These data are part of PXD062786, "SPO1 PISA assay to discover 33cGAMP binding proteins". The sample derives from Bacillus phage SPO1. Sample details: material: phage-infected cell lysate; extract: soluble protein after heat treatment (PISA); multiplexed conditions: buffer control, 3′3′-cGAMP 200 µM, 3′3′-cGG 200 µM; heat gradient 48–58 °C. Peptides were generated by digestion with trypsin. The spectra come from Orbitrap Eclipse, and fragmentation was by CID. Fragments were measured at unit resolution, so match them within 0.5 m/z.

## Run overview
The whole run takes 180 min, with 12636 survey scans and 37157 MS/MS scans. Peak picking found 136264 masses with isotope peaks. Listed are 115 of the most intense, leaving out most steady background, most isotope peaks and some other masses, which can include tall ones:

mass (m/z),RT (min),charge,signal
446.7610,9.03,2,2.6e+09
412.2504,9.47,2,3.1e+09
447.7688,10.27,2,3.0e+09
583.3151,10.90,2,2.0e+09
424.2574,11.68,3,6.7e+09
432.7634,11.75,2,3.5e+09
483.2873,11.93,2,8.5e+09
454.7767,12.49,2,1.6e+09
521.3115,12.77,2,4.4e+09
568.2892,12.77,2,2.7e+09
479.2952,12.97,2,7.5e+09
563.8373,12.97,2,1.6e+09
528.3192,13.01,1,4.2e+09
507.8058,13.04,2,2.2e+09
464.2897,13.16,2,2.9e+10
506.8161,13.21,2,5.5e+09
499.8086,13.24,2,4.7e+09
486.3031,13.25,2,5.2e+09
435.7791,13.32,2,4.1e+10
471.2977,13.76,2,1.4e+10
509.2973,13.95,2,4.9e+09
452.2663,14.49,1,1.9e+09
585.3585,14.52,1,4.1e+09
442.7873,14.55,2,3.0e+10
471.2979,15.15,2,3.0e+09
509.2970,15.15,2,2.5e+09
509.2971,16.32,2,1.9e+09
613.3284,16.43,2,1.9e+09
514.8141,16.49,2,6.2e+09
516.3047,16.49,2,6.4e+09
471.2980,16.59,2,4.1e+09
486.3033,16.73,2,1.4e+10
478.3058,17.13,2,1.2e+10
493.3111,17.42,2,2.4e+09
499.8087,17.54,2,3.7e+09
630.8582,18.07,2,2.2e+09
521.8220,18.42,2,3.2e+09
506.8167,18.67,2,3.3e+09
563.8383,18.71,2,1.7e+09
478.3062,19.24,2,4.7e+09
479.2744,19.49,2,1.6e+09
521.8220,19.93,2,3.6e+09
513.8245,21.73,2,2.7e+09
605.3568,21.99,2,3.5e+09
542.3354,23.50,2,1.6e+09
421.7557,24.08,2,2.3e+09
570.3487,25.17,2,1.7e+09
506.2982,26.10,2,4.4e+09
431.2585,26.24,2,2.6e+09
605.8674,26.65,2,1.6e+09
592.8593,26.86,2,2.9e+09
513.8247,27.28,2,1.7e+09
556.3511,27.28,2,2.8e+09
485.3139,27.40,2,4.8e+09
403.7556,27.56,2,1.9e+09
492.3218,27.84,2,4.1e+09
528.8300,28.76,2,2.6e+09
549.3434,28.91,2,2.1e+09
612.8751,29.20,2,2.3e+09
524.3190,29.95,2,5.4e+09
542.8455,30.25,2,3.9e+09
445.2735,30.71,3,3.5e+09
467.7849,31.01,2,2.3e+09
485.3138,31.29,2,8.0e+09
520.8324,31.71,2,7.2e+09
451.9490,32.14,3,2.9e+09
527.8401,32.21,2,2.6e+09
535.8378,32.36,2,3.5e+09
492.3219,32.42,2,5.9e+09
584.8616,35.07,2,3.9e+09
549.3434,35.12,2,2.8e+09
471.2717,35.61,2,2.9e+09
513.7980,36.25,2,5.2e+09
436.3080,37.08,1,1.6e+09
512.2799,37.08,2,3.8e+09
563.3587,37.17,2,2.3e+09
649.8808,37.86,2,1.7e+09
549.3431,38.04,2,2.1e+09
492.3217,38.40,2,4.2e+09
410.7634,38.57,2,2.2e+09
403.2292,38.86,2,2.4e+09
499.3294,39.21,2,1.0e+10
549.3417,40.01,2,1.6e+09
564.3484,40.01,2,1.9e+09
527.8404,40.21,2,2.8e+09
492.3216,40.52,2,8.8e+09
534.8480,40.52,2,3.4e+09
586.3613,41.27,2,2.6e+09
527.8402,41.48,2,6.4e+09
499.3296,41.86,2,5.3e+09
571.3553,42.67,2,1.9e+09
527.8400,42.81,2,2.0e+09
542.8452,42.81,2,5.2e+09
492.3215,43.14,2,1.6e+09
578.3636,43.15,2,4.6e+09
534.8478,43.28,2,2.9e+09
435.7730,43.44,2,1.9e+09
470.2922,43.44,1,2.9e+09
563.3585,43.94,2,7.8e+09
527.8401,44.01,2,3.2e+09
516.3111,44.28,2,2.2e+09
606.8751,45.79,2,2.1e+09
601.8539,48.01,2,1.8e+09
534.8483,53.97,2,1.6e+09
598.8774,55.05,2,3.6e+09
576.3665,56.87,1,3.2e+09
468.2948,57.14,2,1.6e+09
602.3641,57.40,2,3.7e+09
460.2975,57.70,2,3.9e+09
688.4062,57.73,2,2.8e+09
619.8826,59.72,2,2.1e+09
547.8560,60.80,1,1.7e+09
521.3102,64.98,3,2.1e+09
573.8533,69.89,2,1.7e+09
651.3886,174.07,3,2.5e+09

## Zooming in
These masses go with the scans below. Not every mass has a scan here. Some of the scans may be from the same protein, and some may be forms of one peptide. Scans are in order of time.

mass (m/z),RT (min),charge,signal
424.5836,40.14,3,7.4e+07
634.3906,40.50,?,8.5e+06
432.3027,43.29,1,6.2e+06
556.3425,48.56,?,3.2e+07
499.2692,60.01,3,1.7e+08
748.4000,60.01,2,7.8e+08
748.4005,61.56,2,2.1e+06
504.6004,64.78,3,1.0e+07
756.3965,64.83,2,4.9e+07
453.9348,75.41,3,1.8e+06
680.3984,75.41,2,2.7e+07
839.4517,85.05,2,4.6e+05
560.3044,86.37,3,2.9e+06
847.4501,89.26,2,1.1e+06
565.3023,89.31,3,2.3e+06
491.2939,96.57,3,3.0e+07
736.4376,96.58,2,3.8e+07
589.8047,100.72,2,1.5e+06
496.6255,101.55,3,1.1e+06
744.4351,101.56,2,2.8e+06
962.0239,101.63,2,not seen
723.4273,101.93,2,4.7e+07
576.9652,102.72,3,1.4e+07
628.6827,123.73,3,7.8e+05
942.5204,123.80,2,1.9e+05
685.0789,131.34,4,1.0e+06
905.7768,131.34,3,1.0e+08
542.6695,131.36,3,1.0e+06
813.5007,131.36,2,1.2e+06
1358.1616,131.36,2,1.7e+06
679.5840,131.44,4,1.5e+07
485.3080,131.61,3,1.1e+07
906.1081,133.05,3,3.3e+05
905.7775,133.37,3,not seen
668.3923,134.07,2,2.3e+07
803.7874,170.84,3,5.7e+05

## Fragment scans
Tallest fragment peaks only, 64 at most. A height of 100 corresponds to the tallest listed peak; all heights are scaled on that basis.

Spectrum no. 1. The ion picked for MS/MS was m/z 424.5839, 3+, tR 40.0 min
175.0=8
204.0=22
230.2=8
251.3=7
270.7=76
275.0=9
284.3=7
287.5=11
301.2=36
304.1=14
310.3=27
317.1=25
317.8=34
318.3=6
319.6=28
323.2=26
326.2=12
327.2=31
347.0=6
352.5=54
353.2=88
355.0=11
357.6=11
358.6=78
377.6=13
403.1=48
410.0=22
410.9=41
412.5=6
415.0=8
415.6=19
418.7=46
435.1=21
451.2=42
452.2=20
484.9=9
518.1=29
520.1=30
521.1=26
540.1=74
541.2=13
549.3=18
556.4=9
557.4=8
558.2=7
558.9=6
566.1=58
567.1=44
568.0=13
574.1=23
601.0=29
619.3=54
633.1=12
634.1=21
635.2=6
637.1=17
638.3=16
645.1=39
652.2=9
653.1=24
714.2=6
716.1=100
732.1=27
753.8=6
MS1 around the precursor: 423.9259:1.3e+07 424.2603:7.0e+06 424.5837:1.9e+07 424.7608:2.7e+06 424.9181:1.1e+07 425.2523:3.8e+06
Assignment: [+304.2071]-NVTIHVER
How sure: 0.99
Fragment ions:
* 270.7 = y4++
* 540.1 = y4
* 619.3 = b3
* 403.1 = y3
* 418.7 = prec-H2O+++
* 327.2 = y5++
* 518.1 = b2
* 653.1 = y5
* 435.1 = b5++
* 549.3 = b7++
* 304.1 = y2
* 377.6 = y6++
* 541.2 = y4 iso1
* 484.9 = b6++
* 175.0 = y1
* 714.2 = b4-H2O

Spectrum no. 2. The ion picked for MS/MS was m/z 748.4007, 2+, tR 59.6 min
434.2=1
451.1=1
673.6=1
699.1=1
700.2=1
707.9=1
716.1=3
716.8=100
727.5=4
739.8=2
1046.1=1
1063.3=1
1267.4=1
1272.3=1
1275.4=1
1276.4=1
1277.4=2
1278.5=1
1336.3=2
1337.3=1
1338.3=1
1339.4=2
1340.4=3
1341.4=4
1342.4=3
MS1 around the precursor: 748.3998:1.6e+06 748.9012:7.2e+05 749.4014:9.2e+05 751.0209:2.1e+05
Assignment: [+304.2071]-EM[+15.9949]SEFTK[+304.2071]
How sure: 0.90
Fragment ions:
* 451.1 = y1

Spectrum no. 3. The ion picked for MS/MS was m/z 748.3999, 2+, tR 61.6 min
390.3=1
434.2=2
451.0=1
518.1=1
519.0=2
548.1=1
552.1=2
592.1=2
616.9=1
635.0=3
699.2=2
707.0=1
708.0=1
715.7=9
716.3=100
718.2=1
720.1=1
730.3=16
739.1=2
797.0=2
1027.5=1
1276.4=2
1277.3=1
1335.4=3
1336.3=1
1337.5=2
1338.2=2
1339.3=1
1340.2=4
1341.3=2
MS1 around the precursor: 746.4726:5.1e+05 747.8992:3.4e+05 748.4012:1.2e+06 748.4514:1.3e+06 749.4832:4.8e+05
Assignment: [+304.2071]-EM[+15.9949]SEFTK[+304.2071]
How sure: 0.90
Fragment ions:
* 699.2 = y3
* 552.1 = y2

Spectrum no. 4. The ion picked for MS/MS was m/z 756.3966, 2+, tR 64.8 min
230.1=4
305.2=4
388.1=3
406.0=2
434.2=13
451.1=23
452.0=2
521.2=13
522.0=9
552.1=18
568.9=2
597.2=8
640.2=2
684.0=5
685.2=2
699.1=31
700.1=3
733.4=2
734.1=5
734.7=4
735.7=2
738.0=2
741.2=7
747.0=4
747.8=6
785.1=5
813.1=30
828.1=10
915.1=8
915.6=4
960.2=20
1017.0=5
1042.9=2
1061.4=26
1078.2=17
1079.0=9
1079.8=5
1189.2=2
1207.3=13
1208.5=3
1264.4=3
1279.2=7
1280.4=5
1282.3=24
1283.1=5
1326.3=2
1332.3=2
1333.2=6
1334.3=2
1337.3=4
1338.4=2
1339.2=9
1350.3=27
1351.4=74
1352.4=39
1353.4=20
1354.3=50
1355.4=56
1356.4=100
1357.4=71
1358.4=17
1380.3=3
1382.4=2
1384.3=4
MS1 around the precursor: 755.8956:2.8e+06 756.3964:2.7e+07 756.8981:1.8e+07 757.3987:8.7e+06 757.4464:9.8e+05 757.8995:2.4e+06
Assignment: [+304.2071]-EM[+31.9898]SEFTK[+304.2071]
How sure: 0.90
Fragment ions:
* 699.1 = y3
* 813.1 = b4
* 1061.4 = b6 or y6-NH3
* 451.1 = y1
* 960.2 = b5
* 552.1 = y2
* 1078.2 = y6
* 434.2 = b1 or y1-NH3
* 828.1 = y4
* 915.1 = y5
* 597.2 = b2
* 684.0 = b3
* 785.1 = a4
* 700.1 = y3 iso1
* 568.9 = a2
* 406.0 = a1
* 452.0 = y1 iso1

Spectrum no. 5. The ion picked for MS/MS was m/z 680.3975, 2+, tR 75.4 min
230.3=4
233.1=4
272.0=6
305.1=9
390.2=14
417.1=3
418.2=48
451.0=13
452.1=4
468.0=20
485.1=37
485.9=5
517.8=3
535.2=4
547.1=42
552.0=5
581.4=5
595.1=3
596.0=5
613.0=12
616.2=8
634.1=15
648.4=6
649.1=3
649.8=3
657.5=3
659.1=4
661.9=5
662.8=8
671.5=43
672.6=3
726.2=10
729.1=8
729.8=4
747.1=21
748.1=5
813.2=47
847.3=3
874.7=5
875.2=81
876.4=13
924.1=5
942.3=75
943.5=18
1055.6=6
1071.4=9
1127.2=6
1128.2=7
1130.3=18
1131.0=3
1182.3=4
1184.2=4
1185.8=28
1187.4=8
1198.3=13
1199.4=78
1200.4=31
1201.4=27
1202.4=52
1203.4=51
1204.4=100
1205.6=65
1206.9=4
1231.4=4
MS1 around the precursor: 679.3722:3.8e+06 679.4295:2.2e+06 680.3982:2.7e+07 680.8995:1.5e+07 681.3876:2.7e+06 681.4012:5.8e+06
Assignment: [+304.2071]-IESIQPVNR
How sure: 0.99
Fragment ions:
* 875.2 = b5
* 942.3 = y8
* 418.2 = b1
* 813.2 = y7
* 671.5 = prec-H2O++
* 547.1 = b2
* 485.1 = y4
* 747.1 = b4
* 468.0 = y4-NH3
* 634.1 = b3
* 390.2 = a1
* 876.4 = b5 iso1
* 613.0 = y5
* 726.2 = y6
* 1071.4 = b7
* 616.2 = b3-H2O
* 729.1 = b4-H2O
* 485.9 = y4 iso1
* 748.1 = b4 iso1
* 847.3 = a5
* 595.1 = y5-H2O

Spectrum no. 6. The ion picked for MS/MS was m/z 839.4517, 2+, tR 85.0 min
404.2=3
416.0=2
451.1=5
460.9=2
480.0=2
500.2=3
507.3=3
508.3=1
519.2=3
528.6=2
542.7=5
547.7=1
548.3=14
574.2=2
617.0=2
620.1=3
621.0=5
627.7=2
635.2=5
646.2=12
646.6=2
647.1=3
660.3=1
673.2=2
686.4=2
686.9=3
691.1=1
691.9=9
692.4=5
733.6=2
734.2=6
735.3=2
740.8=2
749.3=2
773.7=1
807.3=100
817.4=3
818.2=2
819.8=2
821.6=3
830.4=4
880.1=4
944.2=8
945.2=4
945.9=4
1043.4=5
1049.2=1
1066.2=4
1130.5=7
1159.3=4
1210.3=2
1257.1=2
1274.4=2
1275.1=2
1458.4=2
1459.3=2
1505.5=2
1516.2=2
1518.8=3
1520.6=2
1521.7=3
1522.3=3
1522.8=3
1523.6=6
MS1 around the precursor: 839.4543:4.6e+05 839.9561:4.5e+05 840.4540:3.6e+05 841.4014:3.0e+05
Assignment: [+304.2071]-VDYM[+15.9949]DVSPK[+304.2071]
How sure: 0.99
Fragment ions:
* 548.3 = y2
* 944.2 = b5
* 1130.5 = b7
* 734.2 = y4
* 635.2 = y3
* 1043.4 = b6
* 451.1 = y1
* 945.2 = b5 iso1
* 830.4 = prec-H2O++
* 404.2 = b1
* 519.2 = b2
* 1274.4 = y8
* 735.3 = y4 iso1

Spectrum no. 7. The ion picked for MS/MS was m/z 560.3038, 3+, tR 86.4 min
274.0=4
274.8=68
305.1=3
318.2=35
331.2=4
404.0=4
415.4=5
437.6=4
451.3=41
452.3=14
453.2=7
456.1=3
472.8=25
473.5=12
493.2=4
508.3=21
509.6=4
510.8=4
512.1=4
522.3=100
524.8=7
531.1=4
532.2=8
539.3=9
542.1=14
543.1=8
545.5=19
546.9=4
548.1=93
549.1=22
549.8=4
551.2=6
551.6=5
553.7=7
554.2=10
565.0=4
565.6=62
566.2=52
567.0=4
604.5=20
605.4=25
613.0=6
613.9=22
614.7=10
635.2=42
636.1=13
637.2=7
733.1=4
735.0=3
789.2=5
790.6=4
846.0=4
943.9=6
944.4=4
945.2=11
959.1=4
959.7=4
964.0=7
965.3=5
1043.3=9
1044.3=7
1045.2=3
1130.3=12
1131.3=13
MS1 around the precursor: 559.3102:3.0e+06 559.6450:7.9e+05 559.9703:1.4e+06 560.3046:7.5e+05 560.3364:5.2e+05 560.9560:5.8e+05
Assignment: [+304.2071]-VDYM[+15.9949]DVSPK[+304.2071] selected as M+1
How sure: 0.95
Fragment ions:
* 522.3 = b6++
* 548.1 = y2
* 274.8 = y2++
* 565.6 = b7++
* 635.2 = y3
* 451.3 = y1
* 318.2 = y3++
* 605.4 = b8-H2O++
* 472.8 = b5++
* 549.1 = y2 iso1
* 452.3 = y1 iso1
* 636.1 = y3 iso1
* 1130.3 = b7
* 554.2 = prec-H2O+++
* 1043.3 = b6
* 1044.3 = b6 iso1
* 944.4 = b5

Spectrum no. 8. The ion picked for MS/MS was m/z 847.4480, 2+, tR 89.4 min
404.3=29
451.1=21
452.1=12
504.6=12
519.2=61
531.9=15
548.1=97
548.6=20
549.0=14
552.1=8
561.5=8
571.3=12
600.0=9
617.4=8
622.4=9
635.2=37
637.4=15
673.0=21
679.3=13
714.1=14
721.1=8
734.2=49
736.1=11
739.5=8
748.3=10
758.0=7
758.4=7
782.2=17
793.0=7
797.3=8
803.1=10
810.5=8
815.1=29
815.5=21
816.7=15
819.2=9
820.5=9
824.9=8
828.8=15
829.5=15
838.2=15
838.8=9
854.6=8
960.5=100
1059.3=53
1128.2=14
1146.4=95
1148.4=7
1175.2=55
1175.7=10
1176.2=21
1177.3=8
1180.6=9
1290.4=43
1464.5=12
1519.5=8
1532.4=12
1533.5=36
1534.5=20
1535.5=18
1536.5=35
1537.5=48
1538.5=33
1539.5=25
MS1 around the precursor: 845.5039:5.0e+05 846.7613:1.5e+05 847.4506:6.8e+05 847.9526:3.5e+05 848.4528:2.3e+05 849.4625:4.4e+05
Relative to scan 6, this peptide measures about 15.99 Da heavier. Recurring here: that scan's b1, b2, y1, y2, y3 and y4. Moved by the same mass: that scan's b5 to 960.5, b6 to 1059.3, b7 to 1146.4, y8 to 1290.4.
Assignment: [+304.2071]-VDYM[+31.9898]DVSPK[+304.2071]
How sure: 0.85
Fragment ions:
* 960.5 = b5
* 548.1 = y2
* 1146.4 = b7
* 519.2 = b2
* 1175.2 = y7
* 1059.3 = b6
* 734.2 = y4
* 1290.4 = y8
* 635.2 = y3
* 404.3 = b1
* 451.1 = y1
* 838.2 = prec-H2O++

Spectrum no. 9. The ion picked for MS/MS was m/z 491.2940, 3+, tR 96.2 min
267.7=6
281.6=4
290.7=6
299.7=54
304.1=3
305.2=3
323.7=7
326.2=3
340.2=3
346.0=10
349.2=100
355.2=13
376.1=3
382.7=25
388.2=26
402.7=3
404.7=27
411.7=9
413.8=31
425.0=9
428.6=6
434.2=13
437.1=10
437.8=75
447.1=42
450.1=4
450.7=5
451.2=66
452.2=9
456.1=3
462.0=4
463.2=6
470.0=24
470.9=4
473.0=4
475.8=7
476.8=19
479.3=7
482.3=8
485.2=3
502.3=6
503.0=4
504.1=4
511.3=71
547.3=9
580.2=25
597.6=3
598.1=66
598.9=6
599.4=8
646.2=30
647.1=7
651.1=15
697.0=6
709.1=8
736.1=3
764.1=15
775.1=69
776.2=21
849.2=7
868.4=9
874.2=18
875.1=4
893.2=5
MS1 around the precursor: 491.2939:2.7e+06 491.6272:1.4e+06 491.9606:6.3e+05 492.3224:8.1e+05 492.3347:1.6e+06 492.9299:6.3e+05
Assignment: [+304.2071]-ELVEVM[+15.9949]K[+304.2071]
How sure: 0.99
Fragment ions:
* 349.2 = y3++
* 437.8 = b5++
* 511.3 = b6++
* 775.1 = b4
* 451.2 = y1
* 598.1 = y2
* 299.7 = y2++
* 413.8 = y4++
* 646.2 = b3
* 404.7 = y4-H2O++
* 388.2 = b4++
* 580.2 = y2-H2O
* 776.2 = b4 iso1
* 874.2 = b5
* 434.2 = b1
* 547.3 = b2
* 452.2 = y1 iso1
* 647.1 = b3 iso1
* 463.2 = y5++
* 875.1 = b5 iso1

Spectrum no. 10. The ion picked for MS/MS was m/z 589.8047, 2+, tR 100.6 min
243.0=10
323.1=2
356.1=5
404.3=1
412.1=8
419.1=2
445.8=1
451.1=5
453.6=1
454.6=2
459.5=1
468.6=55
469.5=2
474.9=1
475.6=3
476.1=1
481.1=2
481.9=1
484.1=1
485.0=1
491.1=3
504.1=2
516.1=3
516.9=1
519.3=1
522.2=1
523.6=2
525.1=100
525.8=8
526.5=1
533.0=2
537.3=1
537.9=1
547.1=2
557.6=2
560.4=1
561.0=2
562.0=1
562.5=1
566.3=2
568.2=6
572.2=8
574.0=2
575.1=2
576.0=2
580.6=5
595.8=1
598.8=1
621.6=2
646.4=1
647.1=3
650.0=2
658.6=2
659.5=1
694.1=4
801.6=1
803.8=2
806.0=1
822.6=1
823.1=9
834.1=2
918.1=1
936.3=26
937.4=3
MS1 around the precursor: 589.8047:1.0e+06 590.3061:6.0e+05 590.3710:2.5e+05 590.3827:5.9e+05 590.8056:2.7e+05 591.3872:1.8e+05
Assignment: not identified

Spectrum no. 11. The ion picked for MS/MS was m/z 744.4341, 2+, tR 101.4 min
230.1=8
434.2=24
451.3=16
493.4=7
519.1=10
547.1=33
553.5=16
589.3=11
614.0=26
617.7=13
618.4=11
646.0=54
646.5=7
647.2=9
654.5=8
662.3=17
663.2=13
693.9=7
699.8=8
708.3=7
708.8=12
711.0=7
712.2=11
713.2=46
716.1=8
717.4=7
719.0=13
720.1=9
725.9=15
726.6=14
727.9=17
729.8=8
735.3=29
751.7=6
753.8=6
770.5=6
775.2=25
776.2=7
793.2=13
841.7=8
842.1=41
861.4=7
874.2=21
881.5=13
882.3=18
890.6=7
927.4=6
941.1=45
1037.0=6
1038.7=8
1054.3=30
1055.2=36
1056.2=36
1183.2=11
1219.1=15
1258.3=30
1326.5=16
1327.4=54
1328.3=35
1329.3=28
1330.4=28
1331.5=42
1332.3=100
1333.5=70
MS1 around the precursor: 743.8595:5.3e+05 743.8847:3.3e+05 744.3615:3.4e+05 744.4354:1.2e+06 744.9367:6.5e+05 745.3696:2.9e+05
Relative to scan 9, this peptide measures about 15.99 Da heavier. Shared peaks include that scan's b2, b3, b4, b5 and y1. Moved by the same mass: scan 9's y2 to 614.0.
Assignment: [+304.2071]-ELVEVM[+31.9898]K[+304.2071]
How sure: 0.90
Fragment ions:
* 646.0 = b3
* 713.2 = y3
* 941.1 = y5
* 842.1 = y4
* 547.1 = b2
* 1054.3 = y6
* 735.3 = prec-H2O++
* 614.0 = y2
* 775.2 = b4
* 434.2 = b1 or y1-NH3
* 874.2 = b5
* 451.3 = y1
* 519.1 = a2
* 776.2 = b4 iso1

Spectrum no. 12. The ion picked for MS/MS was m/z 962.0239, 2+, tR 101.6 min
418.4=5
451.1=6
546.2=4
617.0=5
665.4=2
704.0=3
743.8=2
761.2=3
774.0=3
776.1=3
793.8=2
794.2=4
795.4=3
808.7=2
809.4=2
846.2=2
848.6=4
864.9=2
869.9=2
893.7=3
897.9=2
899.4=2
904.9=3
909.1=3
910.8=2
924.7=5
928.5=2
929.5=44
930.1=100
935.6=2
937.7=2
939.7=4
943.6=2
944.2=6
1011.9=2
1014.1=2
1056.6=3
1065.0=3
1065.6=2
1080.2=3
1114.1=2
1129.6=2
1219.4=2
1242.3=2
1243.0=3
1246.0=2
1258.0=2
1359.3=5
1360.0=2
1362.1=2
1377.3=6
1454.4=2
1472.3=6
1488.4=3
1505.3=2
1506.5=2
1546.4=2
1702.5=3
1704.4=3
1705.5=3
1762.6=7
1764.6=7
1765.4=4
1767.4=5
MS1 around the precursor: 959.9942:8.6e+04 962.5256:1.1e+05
Assignment: [+304.2071]-LQASYM[+15.9949]DETLK[+304.2071]
How sure: 0.99
Fragment ions:
* 1472.3 = b10
* 451.1 = y1
* 617.0 = b3
* 794.2 = y4
* 1488.4 = y10-NH3
* 704.0 = b4
* 776.1 = y4-H2O
* 1454.4 = b10-H2O
* 1219.4 = y7
* 1014.1 = b6

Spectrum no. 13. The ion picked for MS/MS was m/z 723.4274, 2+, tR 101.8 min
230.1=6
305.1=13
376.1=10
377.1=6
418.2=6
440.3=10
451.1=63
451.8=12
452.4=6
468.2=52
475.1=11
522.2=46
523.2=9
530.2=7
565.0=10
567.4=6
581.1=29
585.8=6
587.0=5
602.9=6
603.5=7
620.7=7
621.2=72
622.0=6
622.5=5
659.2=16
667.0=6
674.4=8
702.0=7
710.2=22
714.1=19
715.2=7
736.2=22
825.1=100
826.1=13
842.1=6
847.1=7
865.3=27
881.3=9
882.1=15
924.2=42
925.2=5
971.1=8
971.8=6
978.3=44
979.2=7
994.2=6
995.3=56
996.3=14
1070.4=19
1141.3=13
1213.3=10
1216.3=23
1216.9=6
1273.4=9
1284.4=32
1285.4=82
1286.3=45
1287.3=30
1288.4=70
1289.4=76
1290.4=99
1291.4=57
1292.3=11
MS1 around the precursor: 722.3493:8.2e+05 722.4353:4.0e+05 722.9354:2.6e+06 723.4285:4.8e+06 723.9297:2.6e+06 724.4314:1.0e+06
Assignment: [+304.2071]-YLEDVAK[+304.2071]
How sure: 0.99
Fragment ions:
* 825.1 = b4
* 621.2 = y3
* 451.1 = y1
* 995.3 = b6
* 468.2 = b1
* 522.2 = y2
* 978.3 = y6
* 924.2 = b5
* 581.1 = b2
* 865.3 = y5
* 736.2 = y4
* 710.2 = b3
* 714.1 = prec-H2O++
* 996.3 = b6 iso1
* 826.1 = b4 iso1
* 523.2 = y2 iso1
* 979.2 = y6 iso1
* 622.0 = y3 iso1
* 925.2 = b5 iso1

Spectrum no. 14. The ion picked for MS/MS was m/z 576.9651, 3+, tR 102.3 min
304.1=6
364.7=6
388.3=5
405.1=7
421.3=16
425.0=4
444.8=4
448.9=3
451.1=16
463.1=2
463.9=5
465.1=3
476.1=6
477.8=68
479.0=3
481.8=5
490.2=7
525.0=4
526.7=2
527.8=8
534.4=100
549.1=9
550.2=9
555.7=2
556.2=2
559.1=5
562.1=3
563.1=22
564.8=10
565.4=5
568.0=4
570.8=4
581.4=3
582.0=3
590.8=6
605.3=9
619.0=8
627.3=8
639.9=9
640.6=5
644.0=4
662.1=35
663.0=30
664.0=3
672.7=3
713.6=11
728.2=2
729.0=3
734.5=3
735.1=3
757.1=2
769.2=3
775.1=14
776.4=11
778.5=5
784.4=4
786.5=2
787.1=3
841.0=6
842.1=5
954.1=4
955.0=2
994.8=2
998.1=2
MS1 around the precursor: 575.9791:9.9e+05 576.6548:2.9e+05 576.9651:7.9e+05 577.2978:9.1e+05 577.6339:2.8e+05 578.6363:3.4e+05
Assignment: [+304.2071]-M[+15.9949]EM[+15.9949]LLLGEATER
How sure: 0.99
Fragment ions:
* 534.4 = b6++
* 477.8 = b5++
* 662.1 = y6
* 563.1 = b2-H2O or b7++
* 421.3 = b4++
* 775.1 = y7
* 713.6 = b10++
* 605.3 = y5
* 405.1 = y3
* 304.1 = y2
* 476.1 = y4
* 444.8 = y8++
* 728.2 = b3

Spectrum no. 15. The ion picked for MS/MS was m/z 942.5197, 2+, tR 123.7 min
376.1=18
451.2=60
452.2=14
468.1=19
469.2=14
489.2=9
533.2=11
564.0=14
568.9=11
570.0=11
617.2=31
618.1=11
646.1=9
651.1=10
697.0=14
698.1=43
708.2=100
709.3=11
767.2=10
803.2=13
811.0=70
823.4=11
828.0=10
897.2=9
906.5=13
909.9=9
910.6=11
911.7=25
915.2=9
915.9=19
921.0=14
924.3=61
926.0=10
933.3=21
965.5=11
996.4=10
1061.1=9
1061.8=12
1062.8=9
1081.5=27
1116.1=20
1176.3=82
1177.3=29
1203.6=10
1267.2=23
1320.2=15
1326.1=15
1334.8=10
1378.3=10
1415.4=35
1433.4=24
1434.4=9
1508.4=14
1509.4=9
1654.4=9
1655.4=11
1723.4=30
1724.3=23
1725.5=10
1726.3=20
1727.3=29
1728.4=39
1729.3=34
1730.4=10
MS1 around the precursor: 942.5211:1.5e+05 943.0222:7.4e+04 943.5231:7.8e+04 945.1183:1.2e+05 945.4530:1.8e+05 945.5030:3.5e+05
Assignment: [+304.2071]-ALQWEEDGSIK[+304.2071]
How sure: 0.99
Fragment ions:
* 708.2 = y4
* 1176.3 = b7
* 451.2 = y1
* 698.1 = y9++
* 1415.4 = b10-H2O
* 617.2 = b3
* 1177.3 = b7 iso1
* 1081.5 = y7
* 1433.4 = b10
* 1267.2 = y8
* 933.3 = prec-H2O++
* 376.1 = b1
* 1320.2 = b9
* 1508.4 = y10
* 564.0 = y2
* 452.2 = y1 iso1
* 803.2 = b4
* 709.3 = y4 iso1
* 618.1 = b3 iso1
* 823.4 = y5
* 651.1 = y3
* 1434.4 = b10 iso1
* 489.2 = b2
* 915.2 = b5-NH3
* 1509.4 = y10 iso1

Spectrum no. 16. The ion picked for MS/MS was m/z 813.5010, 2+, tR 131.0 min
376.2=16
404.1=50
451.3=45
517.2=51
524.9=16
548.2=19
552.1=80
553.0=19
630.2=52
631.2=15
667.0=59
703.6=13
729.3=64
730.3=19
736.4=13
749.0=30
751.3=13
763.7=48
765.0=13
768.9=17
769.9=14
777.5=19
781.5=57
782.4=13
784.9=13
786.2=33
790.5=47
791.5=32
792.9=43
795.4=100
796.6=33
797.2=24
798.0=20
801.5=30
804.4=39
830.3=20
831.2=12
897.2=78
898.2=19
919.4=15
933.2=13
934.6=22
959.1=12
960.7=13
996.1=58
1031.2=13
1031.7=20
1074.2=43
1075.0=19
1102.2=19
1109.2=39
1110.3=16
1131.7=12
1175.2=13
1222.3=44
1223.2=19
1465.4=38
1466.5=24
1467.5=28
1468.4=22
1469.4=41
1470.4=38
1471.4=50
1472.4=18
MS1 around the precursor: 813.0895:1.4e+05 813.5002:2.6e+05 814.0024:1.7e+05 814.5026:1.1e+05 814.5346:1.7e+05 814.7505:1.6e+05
Assignment: [+304.2071]-VLLVTEDTK[+304.2071]
How sure: 0.99
Fragment ions:
* 552.1 = y2
* 897.2 = y5
* 729.3 = b4
* 667.0 = y3
* 996.1 = y6
* 630.2 = b3
* 517.2 = b2
* 404.1 = b1
* 451.3 = y1
* 1222.3 = y8
* 1074.2 = b7
* 804.4 = prec-H2O++
* 1109.2 = y7
* 830.3 = b5
* 553.0 = y2 iso1
* 898.2 = y5 iso1
* 1223.2 = y8 iso1
* 730.3 = b4 iso1
* 1110.3 = y7 iso1
* 631.2 = b3 iso1
* 831.2 = b5 iso1

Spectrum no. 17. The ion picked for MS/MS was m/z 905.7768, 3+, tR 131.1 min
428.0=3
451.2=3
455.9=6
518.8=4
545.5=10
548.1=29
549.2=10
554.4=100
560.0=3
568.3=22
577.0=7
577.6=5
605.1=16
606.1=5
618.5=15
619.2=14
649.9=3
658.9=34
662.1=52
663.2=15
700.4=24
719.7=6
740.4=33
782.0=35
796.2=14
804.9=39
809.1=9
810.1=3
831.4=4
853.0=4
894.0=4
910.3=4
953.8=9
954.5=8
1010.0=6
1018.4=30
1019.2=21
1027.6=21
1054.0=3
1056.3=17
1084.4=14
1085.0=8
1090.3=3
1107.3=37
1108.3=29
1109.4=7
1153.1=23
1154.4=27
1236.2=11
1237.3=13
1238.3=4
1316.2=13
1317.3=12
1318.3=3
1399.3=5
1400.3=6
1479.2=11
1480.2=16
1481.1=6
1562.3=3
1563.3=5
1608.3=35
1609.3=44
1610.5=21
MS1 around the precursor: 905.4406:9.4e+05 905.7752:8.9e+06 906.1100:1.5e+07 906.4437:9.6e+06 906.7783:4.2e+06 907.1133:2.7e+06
Assignment: [+304.2071]-FDDNGGGSVYYEPNSFGGPK[+304.2071]
How sure: 0.99
Fragment ions:
* 554.4 = y8++
* 662.1 = y4
* 804.9 = b12++
* 1107.3 = y8
* 782.0 = y11++
* 1608.3 = b12
* 658.9 = b10++
* 740.4 = b11++
* 1018.4 = b16-H2O++
* 1108.3 = y8 iso1
* 548.1 = y2
* 700.4 = y10++
* 1153.1 = b9
* 1027.6 = b16++
* 1056.3 = b17++
* 605.1 = y3
* 663.2 = y4 iso1
* 618.5 = y9++
* 1084.4 = b18++
* 796.2 = b4
* 1316.2 = b10
* 1317.3 = b10 iso1
* 1479.2 = b11
* 1236.2 = y9
* 549.2 = y2 iso1
* 953.8 = b15++
* 809.1 = y5
* 606.1 = y3 iso1
* 831.4 = y12++
* 1090.3 = y8-NH3
* 810.1 = y5 iso1
* 1054.0 = b8
* 451.2 = y1

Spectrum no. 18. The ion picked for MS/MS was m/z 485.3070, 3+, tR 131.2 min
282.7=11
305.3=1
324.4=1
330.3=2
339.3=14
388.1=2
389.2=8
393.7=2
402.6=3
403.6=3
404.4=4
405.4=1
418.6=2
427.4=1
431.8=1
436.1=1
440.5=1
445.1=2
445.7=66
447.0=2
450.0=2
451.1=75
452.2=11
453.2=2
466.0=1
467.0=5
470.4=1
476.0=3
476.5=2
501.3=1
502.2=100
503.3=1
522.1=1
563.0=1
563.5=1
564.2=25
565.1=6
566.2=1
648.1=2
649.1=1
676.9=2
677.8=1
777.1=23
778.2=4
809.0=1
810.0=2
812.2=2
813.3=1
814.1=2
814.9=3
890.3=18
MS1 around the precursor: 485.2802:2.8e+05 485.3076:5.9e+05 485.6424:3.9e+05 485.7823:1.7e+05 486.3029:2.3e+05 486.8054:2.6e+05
Assignment: [+304.2071]-ETLEILK[+304.2071]
How sure: 0.25
Could also be: [+304.2071]-ETLEIIK[+304.2071], 0.15
The I/L forms fit the peaks equally well.
Fragment ions under the best match:
* 502.2 = b6++
* 451.1 = y1
* 445.7 = b5++
* 564.2 = y2
* 777.1 = b4
* 890.3 = b5
* 339.3 = y3++
* 282.7 = y2++
* 452.2 = y1 iso1
* 389.2 = b4++
* 565.1 = y2 iso1
* 778.2 = b4 iso1

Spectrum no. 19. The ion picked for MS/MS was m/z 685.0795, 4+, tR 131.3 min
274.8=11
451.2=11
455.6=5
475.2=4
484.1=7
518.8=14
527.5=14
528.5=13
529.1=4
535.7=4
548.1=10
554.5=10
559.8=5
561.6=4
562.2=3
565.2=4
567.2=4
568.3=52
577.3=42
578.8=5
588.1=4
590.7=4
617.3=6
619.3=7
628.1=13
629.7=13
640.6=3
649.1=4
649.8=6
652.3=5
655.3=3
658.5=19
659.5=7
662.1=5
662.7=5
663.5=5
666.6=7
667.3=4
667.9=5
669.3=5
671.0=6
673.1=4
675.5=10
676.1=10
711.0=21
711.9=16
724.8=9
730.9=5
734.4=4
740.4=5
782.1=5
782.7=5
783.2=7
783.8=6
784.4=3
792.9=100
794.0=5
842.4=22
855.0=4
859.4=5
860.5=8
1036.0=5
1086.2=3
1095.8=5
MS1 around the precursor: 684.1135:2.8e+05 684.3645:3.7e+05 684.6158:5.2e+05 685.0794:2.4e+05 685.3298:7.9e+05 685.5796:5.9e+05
Assignment: [+304.2071]-FDDNGGGSVYYEPNSFGGPK[+304.2071] with a sodium ion in place of a proton (+21.982 Da); the site is not settled
How sure: 0.40
Fragment ions:
* 792.9 = y11++
* 577.3 = b9++
* 842.4 = y12++
* 629.7 = y9++
* 274.8 = y2++
* 451.2 = y1
* 548.1 = y2
* 554.5 = y8++
* 567.2 = b2

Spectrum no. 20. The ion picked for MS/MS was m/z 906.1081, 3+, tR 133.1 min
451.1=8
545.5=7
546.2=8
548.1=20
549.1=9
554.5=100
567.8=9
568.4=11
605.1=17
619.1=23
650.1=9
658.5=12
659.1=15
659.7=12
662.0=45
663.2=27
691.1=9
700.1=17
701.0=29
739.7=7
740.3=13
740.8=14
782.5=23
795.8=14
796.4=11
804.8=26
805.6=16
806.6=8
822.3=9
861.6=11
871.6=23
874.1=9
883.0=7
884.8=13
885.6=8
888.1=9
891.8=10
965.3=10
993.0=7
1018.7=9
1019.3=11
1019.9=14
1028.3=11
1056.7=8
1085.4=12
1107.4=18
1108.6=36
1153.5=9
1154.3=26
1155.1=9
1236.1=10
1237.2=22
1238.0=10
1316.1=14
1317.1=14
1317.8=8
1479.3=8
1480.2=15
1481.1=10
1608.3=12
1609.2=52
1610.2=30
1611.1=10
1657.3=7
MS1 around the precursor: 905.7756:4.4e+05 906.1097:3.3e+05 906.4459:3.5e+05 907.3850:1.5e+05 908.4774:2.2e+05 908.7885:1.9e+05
Against scan 17, this peptide measures about 0.99 Da heavier. Recurring here: scan 17's b12++, b17++, y1, y2, y3, y4, y8++ and y11++.
Assignment: [+304.2071]-FDDNGGGSVYYEPN[+0.9840]SFGGPK[+304.2071]
How sure: 0.75
Could also be: [+304.2071]-FDDNGGGSVYYEPNSFGGPK[+304.2071] selected as M+1, 0.15
The 1 Da shift has two readings: isotope or deamidation.
Fragment ions under the best match:
* 554.5 = y8++
* 662.0 = y4
* 1108.6 = y8
* 701.0 = y10++
* 804.8 = b12++
* 619.1 = y9++
* 782.5 = y11++
* 1237.2 = y9
* 548.1 = y2
* 605.1 = y3
* 1317.1 = b10 iso1
* 1316.1 = b10
* 740.3 = b11++
* 658.5 = b10++
* 1608.3 = b12
* 1238.0 = y9 iso1
* 1018.7 = b16-H2O++
* 549.1 = y2 iso1
* 1479.3 = b11
* 451.1 = y1
* 1056.7 = b17++
* 545.5 = y8-H2O++
* 993.0 = y7-H2O

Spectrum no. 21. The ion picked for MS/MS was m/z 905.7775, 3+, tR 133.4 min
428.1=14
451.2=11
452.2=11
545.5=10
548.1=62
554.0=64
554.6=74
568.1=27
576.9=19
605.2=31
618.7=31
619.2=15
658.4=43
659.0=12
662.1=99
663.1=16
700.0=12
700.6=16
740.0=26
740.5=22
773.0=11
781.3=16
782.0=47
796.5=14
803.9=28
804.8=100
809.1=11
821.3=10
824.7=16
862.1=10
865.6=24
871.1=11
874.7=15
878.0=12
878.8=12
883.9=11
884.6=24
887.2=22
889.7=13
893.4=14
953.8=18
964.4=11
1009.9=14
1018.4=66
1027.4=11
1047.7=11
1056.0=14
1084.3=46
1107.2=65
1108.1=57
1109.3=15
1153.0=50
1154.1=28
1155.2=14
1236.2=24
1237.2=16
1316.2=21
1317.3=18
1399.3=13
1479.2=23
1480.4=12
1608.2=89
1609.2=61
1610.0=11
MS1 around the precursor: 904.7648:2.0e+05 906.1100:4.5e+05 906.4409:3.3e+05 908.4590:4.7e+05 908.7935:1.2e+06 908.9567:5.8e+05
The same precursor as scan 17, but 2 min later. Shared peaks include scan 17's y4, y5, y8, y8++, y9, y9++, y10++ and y11++.
Assignment: [+304.2071]-FDDNGGGSVYYEPNSFGGPK[+304.2071]
How sure: 0.99
Fragment ions:
* 804.8 = b12++
* 662.1 = y4
* 1018.4 = b16-H2O++
* 1107.2 = y8
* 554.0 = y8++
* 548.1 = y2
* 1108.1 = y8 iso1
* 782.0 = y11++
* 1084.3 = b18++
* 658.4 = b10++
* 605.2 = y3
* 618.7 = y9++
* 740.0 = b11++
* 1236.2 = y9
* 1316.2 = b10
* 953.8 = b15++
* 1317.3 = b10 iso1
* 663.1 = y4 iso1
* 700.6 = y10++
* 1237.2 = y9 iso1
* 874.7 = y13++
* 1056.0 = b17++
* 1399.3 = y10
* 452.2 = b1
* 809.1 = y5
* 1027.4 = b16++
* 451.2 = y1

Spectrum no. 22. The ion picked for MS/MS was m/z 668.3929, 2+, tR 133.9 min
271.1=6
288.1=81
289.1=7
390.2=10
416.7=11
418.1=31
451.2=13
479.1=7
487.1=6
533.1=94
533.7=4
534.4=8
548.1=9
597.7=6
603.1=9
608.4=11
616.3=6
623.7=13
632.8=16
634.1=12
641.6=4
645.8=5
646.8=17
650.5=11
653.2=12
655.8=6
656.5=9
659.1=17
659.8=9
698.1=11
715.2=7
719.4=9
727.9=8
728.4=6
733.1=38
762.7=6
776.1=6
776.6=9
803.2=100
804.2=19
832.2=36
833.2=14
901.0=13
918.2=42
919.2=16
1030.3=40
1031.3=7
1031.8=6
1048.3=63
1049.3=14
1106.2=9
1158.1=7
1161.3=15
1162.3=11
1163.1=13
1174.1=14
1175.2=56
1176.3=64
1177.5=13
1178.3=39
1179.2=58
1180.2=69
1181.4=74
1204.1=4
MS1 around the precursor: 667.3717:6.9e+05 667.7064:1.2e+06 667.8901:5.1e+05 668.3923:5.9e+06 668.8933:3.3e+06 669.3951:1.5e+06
Assignment: [+304.2071]-IDTVVSELR
How sure: 0.99
Fragment ions:
* 803.2 = y7
* 533.1 = b2
* 288.1 = y2
* 1048.3 = b7
* 918.2 = y8
* 1030.3 = b7-H2O
* 733.1 = b4
* 832.2 = b5
* 418.1 = b1
* 804.2 = y7 iso1
* 659.1 = prec-H2O++
* 1161.3 = b8
* 1049.3 = b7 iso1
* 833.2 = b5 iso1
* 634.1 = b3
* 1162.3 = b8 iso1
* 603.1 = y5
* 715.2 = b4-H2O
* 487.1 = y4-NH3

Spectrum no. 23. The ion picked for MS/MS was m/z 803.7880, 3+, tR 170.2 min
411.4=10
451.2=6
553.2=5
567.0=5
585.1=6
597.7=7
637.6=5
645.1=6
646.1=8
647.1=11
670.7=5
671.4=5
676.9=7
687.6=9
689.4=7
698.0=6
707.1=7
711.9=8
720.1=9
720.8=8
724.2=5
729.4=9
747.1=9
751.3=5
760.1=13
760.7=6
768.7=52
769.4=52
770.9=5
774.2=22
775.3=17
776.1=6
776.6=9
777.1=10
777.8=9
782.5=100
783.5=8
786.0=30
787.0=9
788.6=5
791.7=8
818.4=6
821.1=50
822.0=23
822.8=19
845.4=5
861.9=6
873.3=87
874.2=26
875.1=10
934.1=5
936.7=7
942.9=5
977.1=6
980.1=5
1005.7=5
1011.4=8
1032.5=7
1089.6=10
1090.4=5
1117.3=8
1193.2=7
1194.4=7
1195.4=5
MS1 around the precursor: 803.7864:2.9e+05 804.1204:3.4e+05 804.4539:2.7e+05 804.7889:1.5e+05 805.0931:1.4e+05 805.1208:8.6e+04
Assignment: [+304.2071]-NLIEVPM[+15.9949]VGTTIPHEIIGR
How sure: 0.98
Fragment ions:
* 873.3 = b5
* 768.7 = y14++
* 821.1 = y7
* 786.0 = b12-H2O++
* 874.2 = b5 iso1
* 822.0 = y7 iso1
* 774.2 = b4
* 647.1 = y12++
* 1089.6 = b17++
* 729.4 = b11-H2O++
* 687.6 = b10++
* 720.1 = y13++
* 1117.3 = b7
* 707.1 = y6-NH3
* 818.4 = y15++
* 645.1 = b3
* 724.2 = y6

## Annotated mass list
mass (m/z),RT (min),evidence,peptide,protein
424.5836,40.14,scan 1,[+304.2071]-NVTIHVER,-
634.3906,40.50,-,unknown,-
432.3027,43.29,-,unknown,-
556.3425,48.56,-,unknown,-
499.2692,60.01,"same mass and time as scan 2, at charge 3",[+304.2071]-EM[+15.9949]SEFTK[+304.2071],-
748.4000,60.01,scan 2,[+304.2071]-EM[+15.9949]SEFTK[+304.2071],-
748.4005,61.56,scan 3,[+304.2071]-EM[+15.9949]SEFTK[+304.2071],-
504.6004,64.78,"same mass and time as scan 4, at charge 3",[+304.2071]-EM[+31.9898]SEFTK[+304.2071],-
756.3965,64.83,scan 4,[+304.2071]-EM[+31.9898]SEFTK[+304.2071],-
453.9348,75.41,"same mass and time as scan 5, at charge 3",[+304.2071]-IESIQPVNR,-
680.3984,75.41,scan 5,[+304.2071]-IESIQPVNR,-
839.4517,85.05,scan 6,[+304.2071]-VDYM[+15.9949]DVSPK[+304.2071],-
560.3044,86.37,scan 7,[+304.2071]-VDYM[+15.9949]DVSPK[+304.2071] selected as M+1,-
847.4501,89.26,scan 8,[+304.2071]-VDYM[+31.9898]DVSPK[+304.2071],-
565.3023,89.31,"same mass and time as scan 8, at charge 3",[+304.2071]-VDYM[+31.9898]DVSPK[+304.2071],-
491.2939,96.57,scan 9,[+304.2071]-ELVEVM[+15.9949]K[+304.2071],Gp1.9 (B6V2Y9)
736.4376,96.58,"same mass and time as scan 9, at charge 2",[+304.2071]-ELVEVM[+15.9949]K[+304.2071],Gp1.9 (B6V2Y9)
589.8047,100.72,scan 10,unknown,-
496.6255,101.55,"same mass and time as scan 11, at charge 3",[+304.2071]-ELVEVM[+31.9898]K[+304.2071],Gp1.9 (B6V2Y9)
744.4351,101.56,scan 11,[+304.2071]-ELVEVM[+31.9898]K[+304.2071],Gp1.9 (B6V2Y9)
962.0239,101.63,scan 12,[+304.2071]-LQASYM[+15.9949]DETLK[+304.2071],-
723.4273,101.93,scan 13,[+304.2071]-YLEDVAK[+304.2071],Gp1.9 (B6V2Y9)
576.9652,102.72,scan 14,[+304.2071]-M[+15.9949]EM[+15.9949]LLLGEATER,Gp1.9 (B6V2Y9)
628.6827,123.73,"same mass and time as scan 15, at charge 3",[+304.2071]-ALQWEEDGSIK[+304.2071],-
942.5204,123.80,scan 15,[+304.2071]-ALQWEEDGSIK[+304.2071],-
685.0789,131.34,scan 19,"[+304.2071]-FDDNGGGSVYYEPNSFGGPK[+304.2071] and a sodium ion in place of a proton (+21.982 Da), position not fixed by the fragments (only a guess)",-
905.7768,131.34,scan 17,[+304.2071]-FDDNGGGSVYYEPNSFGGPK[+304.2071],-
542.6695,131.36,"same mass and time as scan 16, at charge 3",[+304.2071]-VLLVTEDTK[+304.2071],-
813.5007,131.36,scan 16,[+304.2071]-VLLVTEDTK[+304.2071],-
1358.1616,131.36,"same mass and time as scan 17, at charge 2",[+304.2071]-FDDNGGGSVYYEPNSFGGPK[+304.2071],-
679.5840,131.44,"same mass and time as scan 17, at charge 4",[+304.2071]-FDDNGGGSVYYEPNSFGGPK[+304.2071],-
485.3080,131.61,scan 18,[+304.2071]-ETLEILK[+304.2071] (only a guess),"Gp1.9 (B6V2Y9), if the peptide is right"
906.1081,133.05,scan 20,[+304.2071]-FDDNGGGSVYYEPN[+0.9840]SFGGPK[+304.2071] (uncertain),-
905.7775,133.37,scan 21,[+304.2071]-FDDNGGGSVYYEPNSFGGPK[+304.2071],-
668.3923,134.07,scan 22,[+304.2071]-IDTVVSELR,-
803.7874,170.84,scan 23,[+304.2071]-NLIEVPM[+15.9949]VGTTIPHEIIGR,-

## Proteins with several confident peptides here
- Scans 9, 11, 13 and 14: 3 peptides of Gp1.9 (1.9, B6V2Y9). These scans cover residues 40-46 and 57-75 of its 160 residues. Scan 18 may belong here too.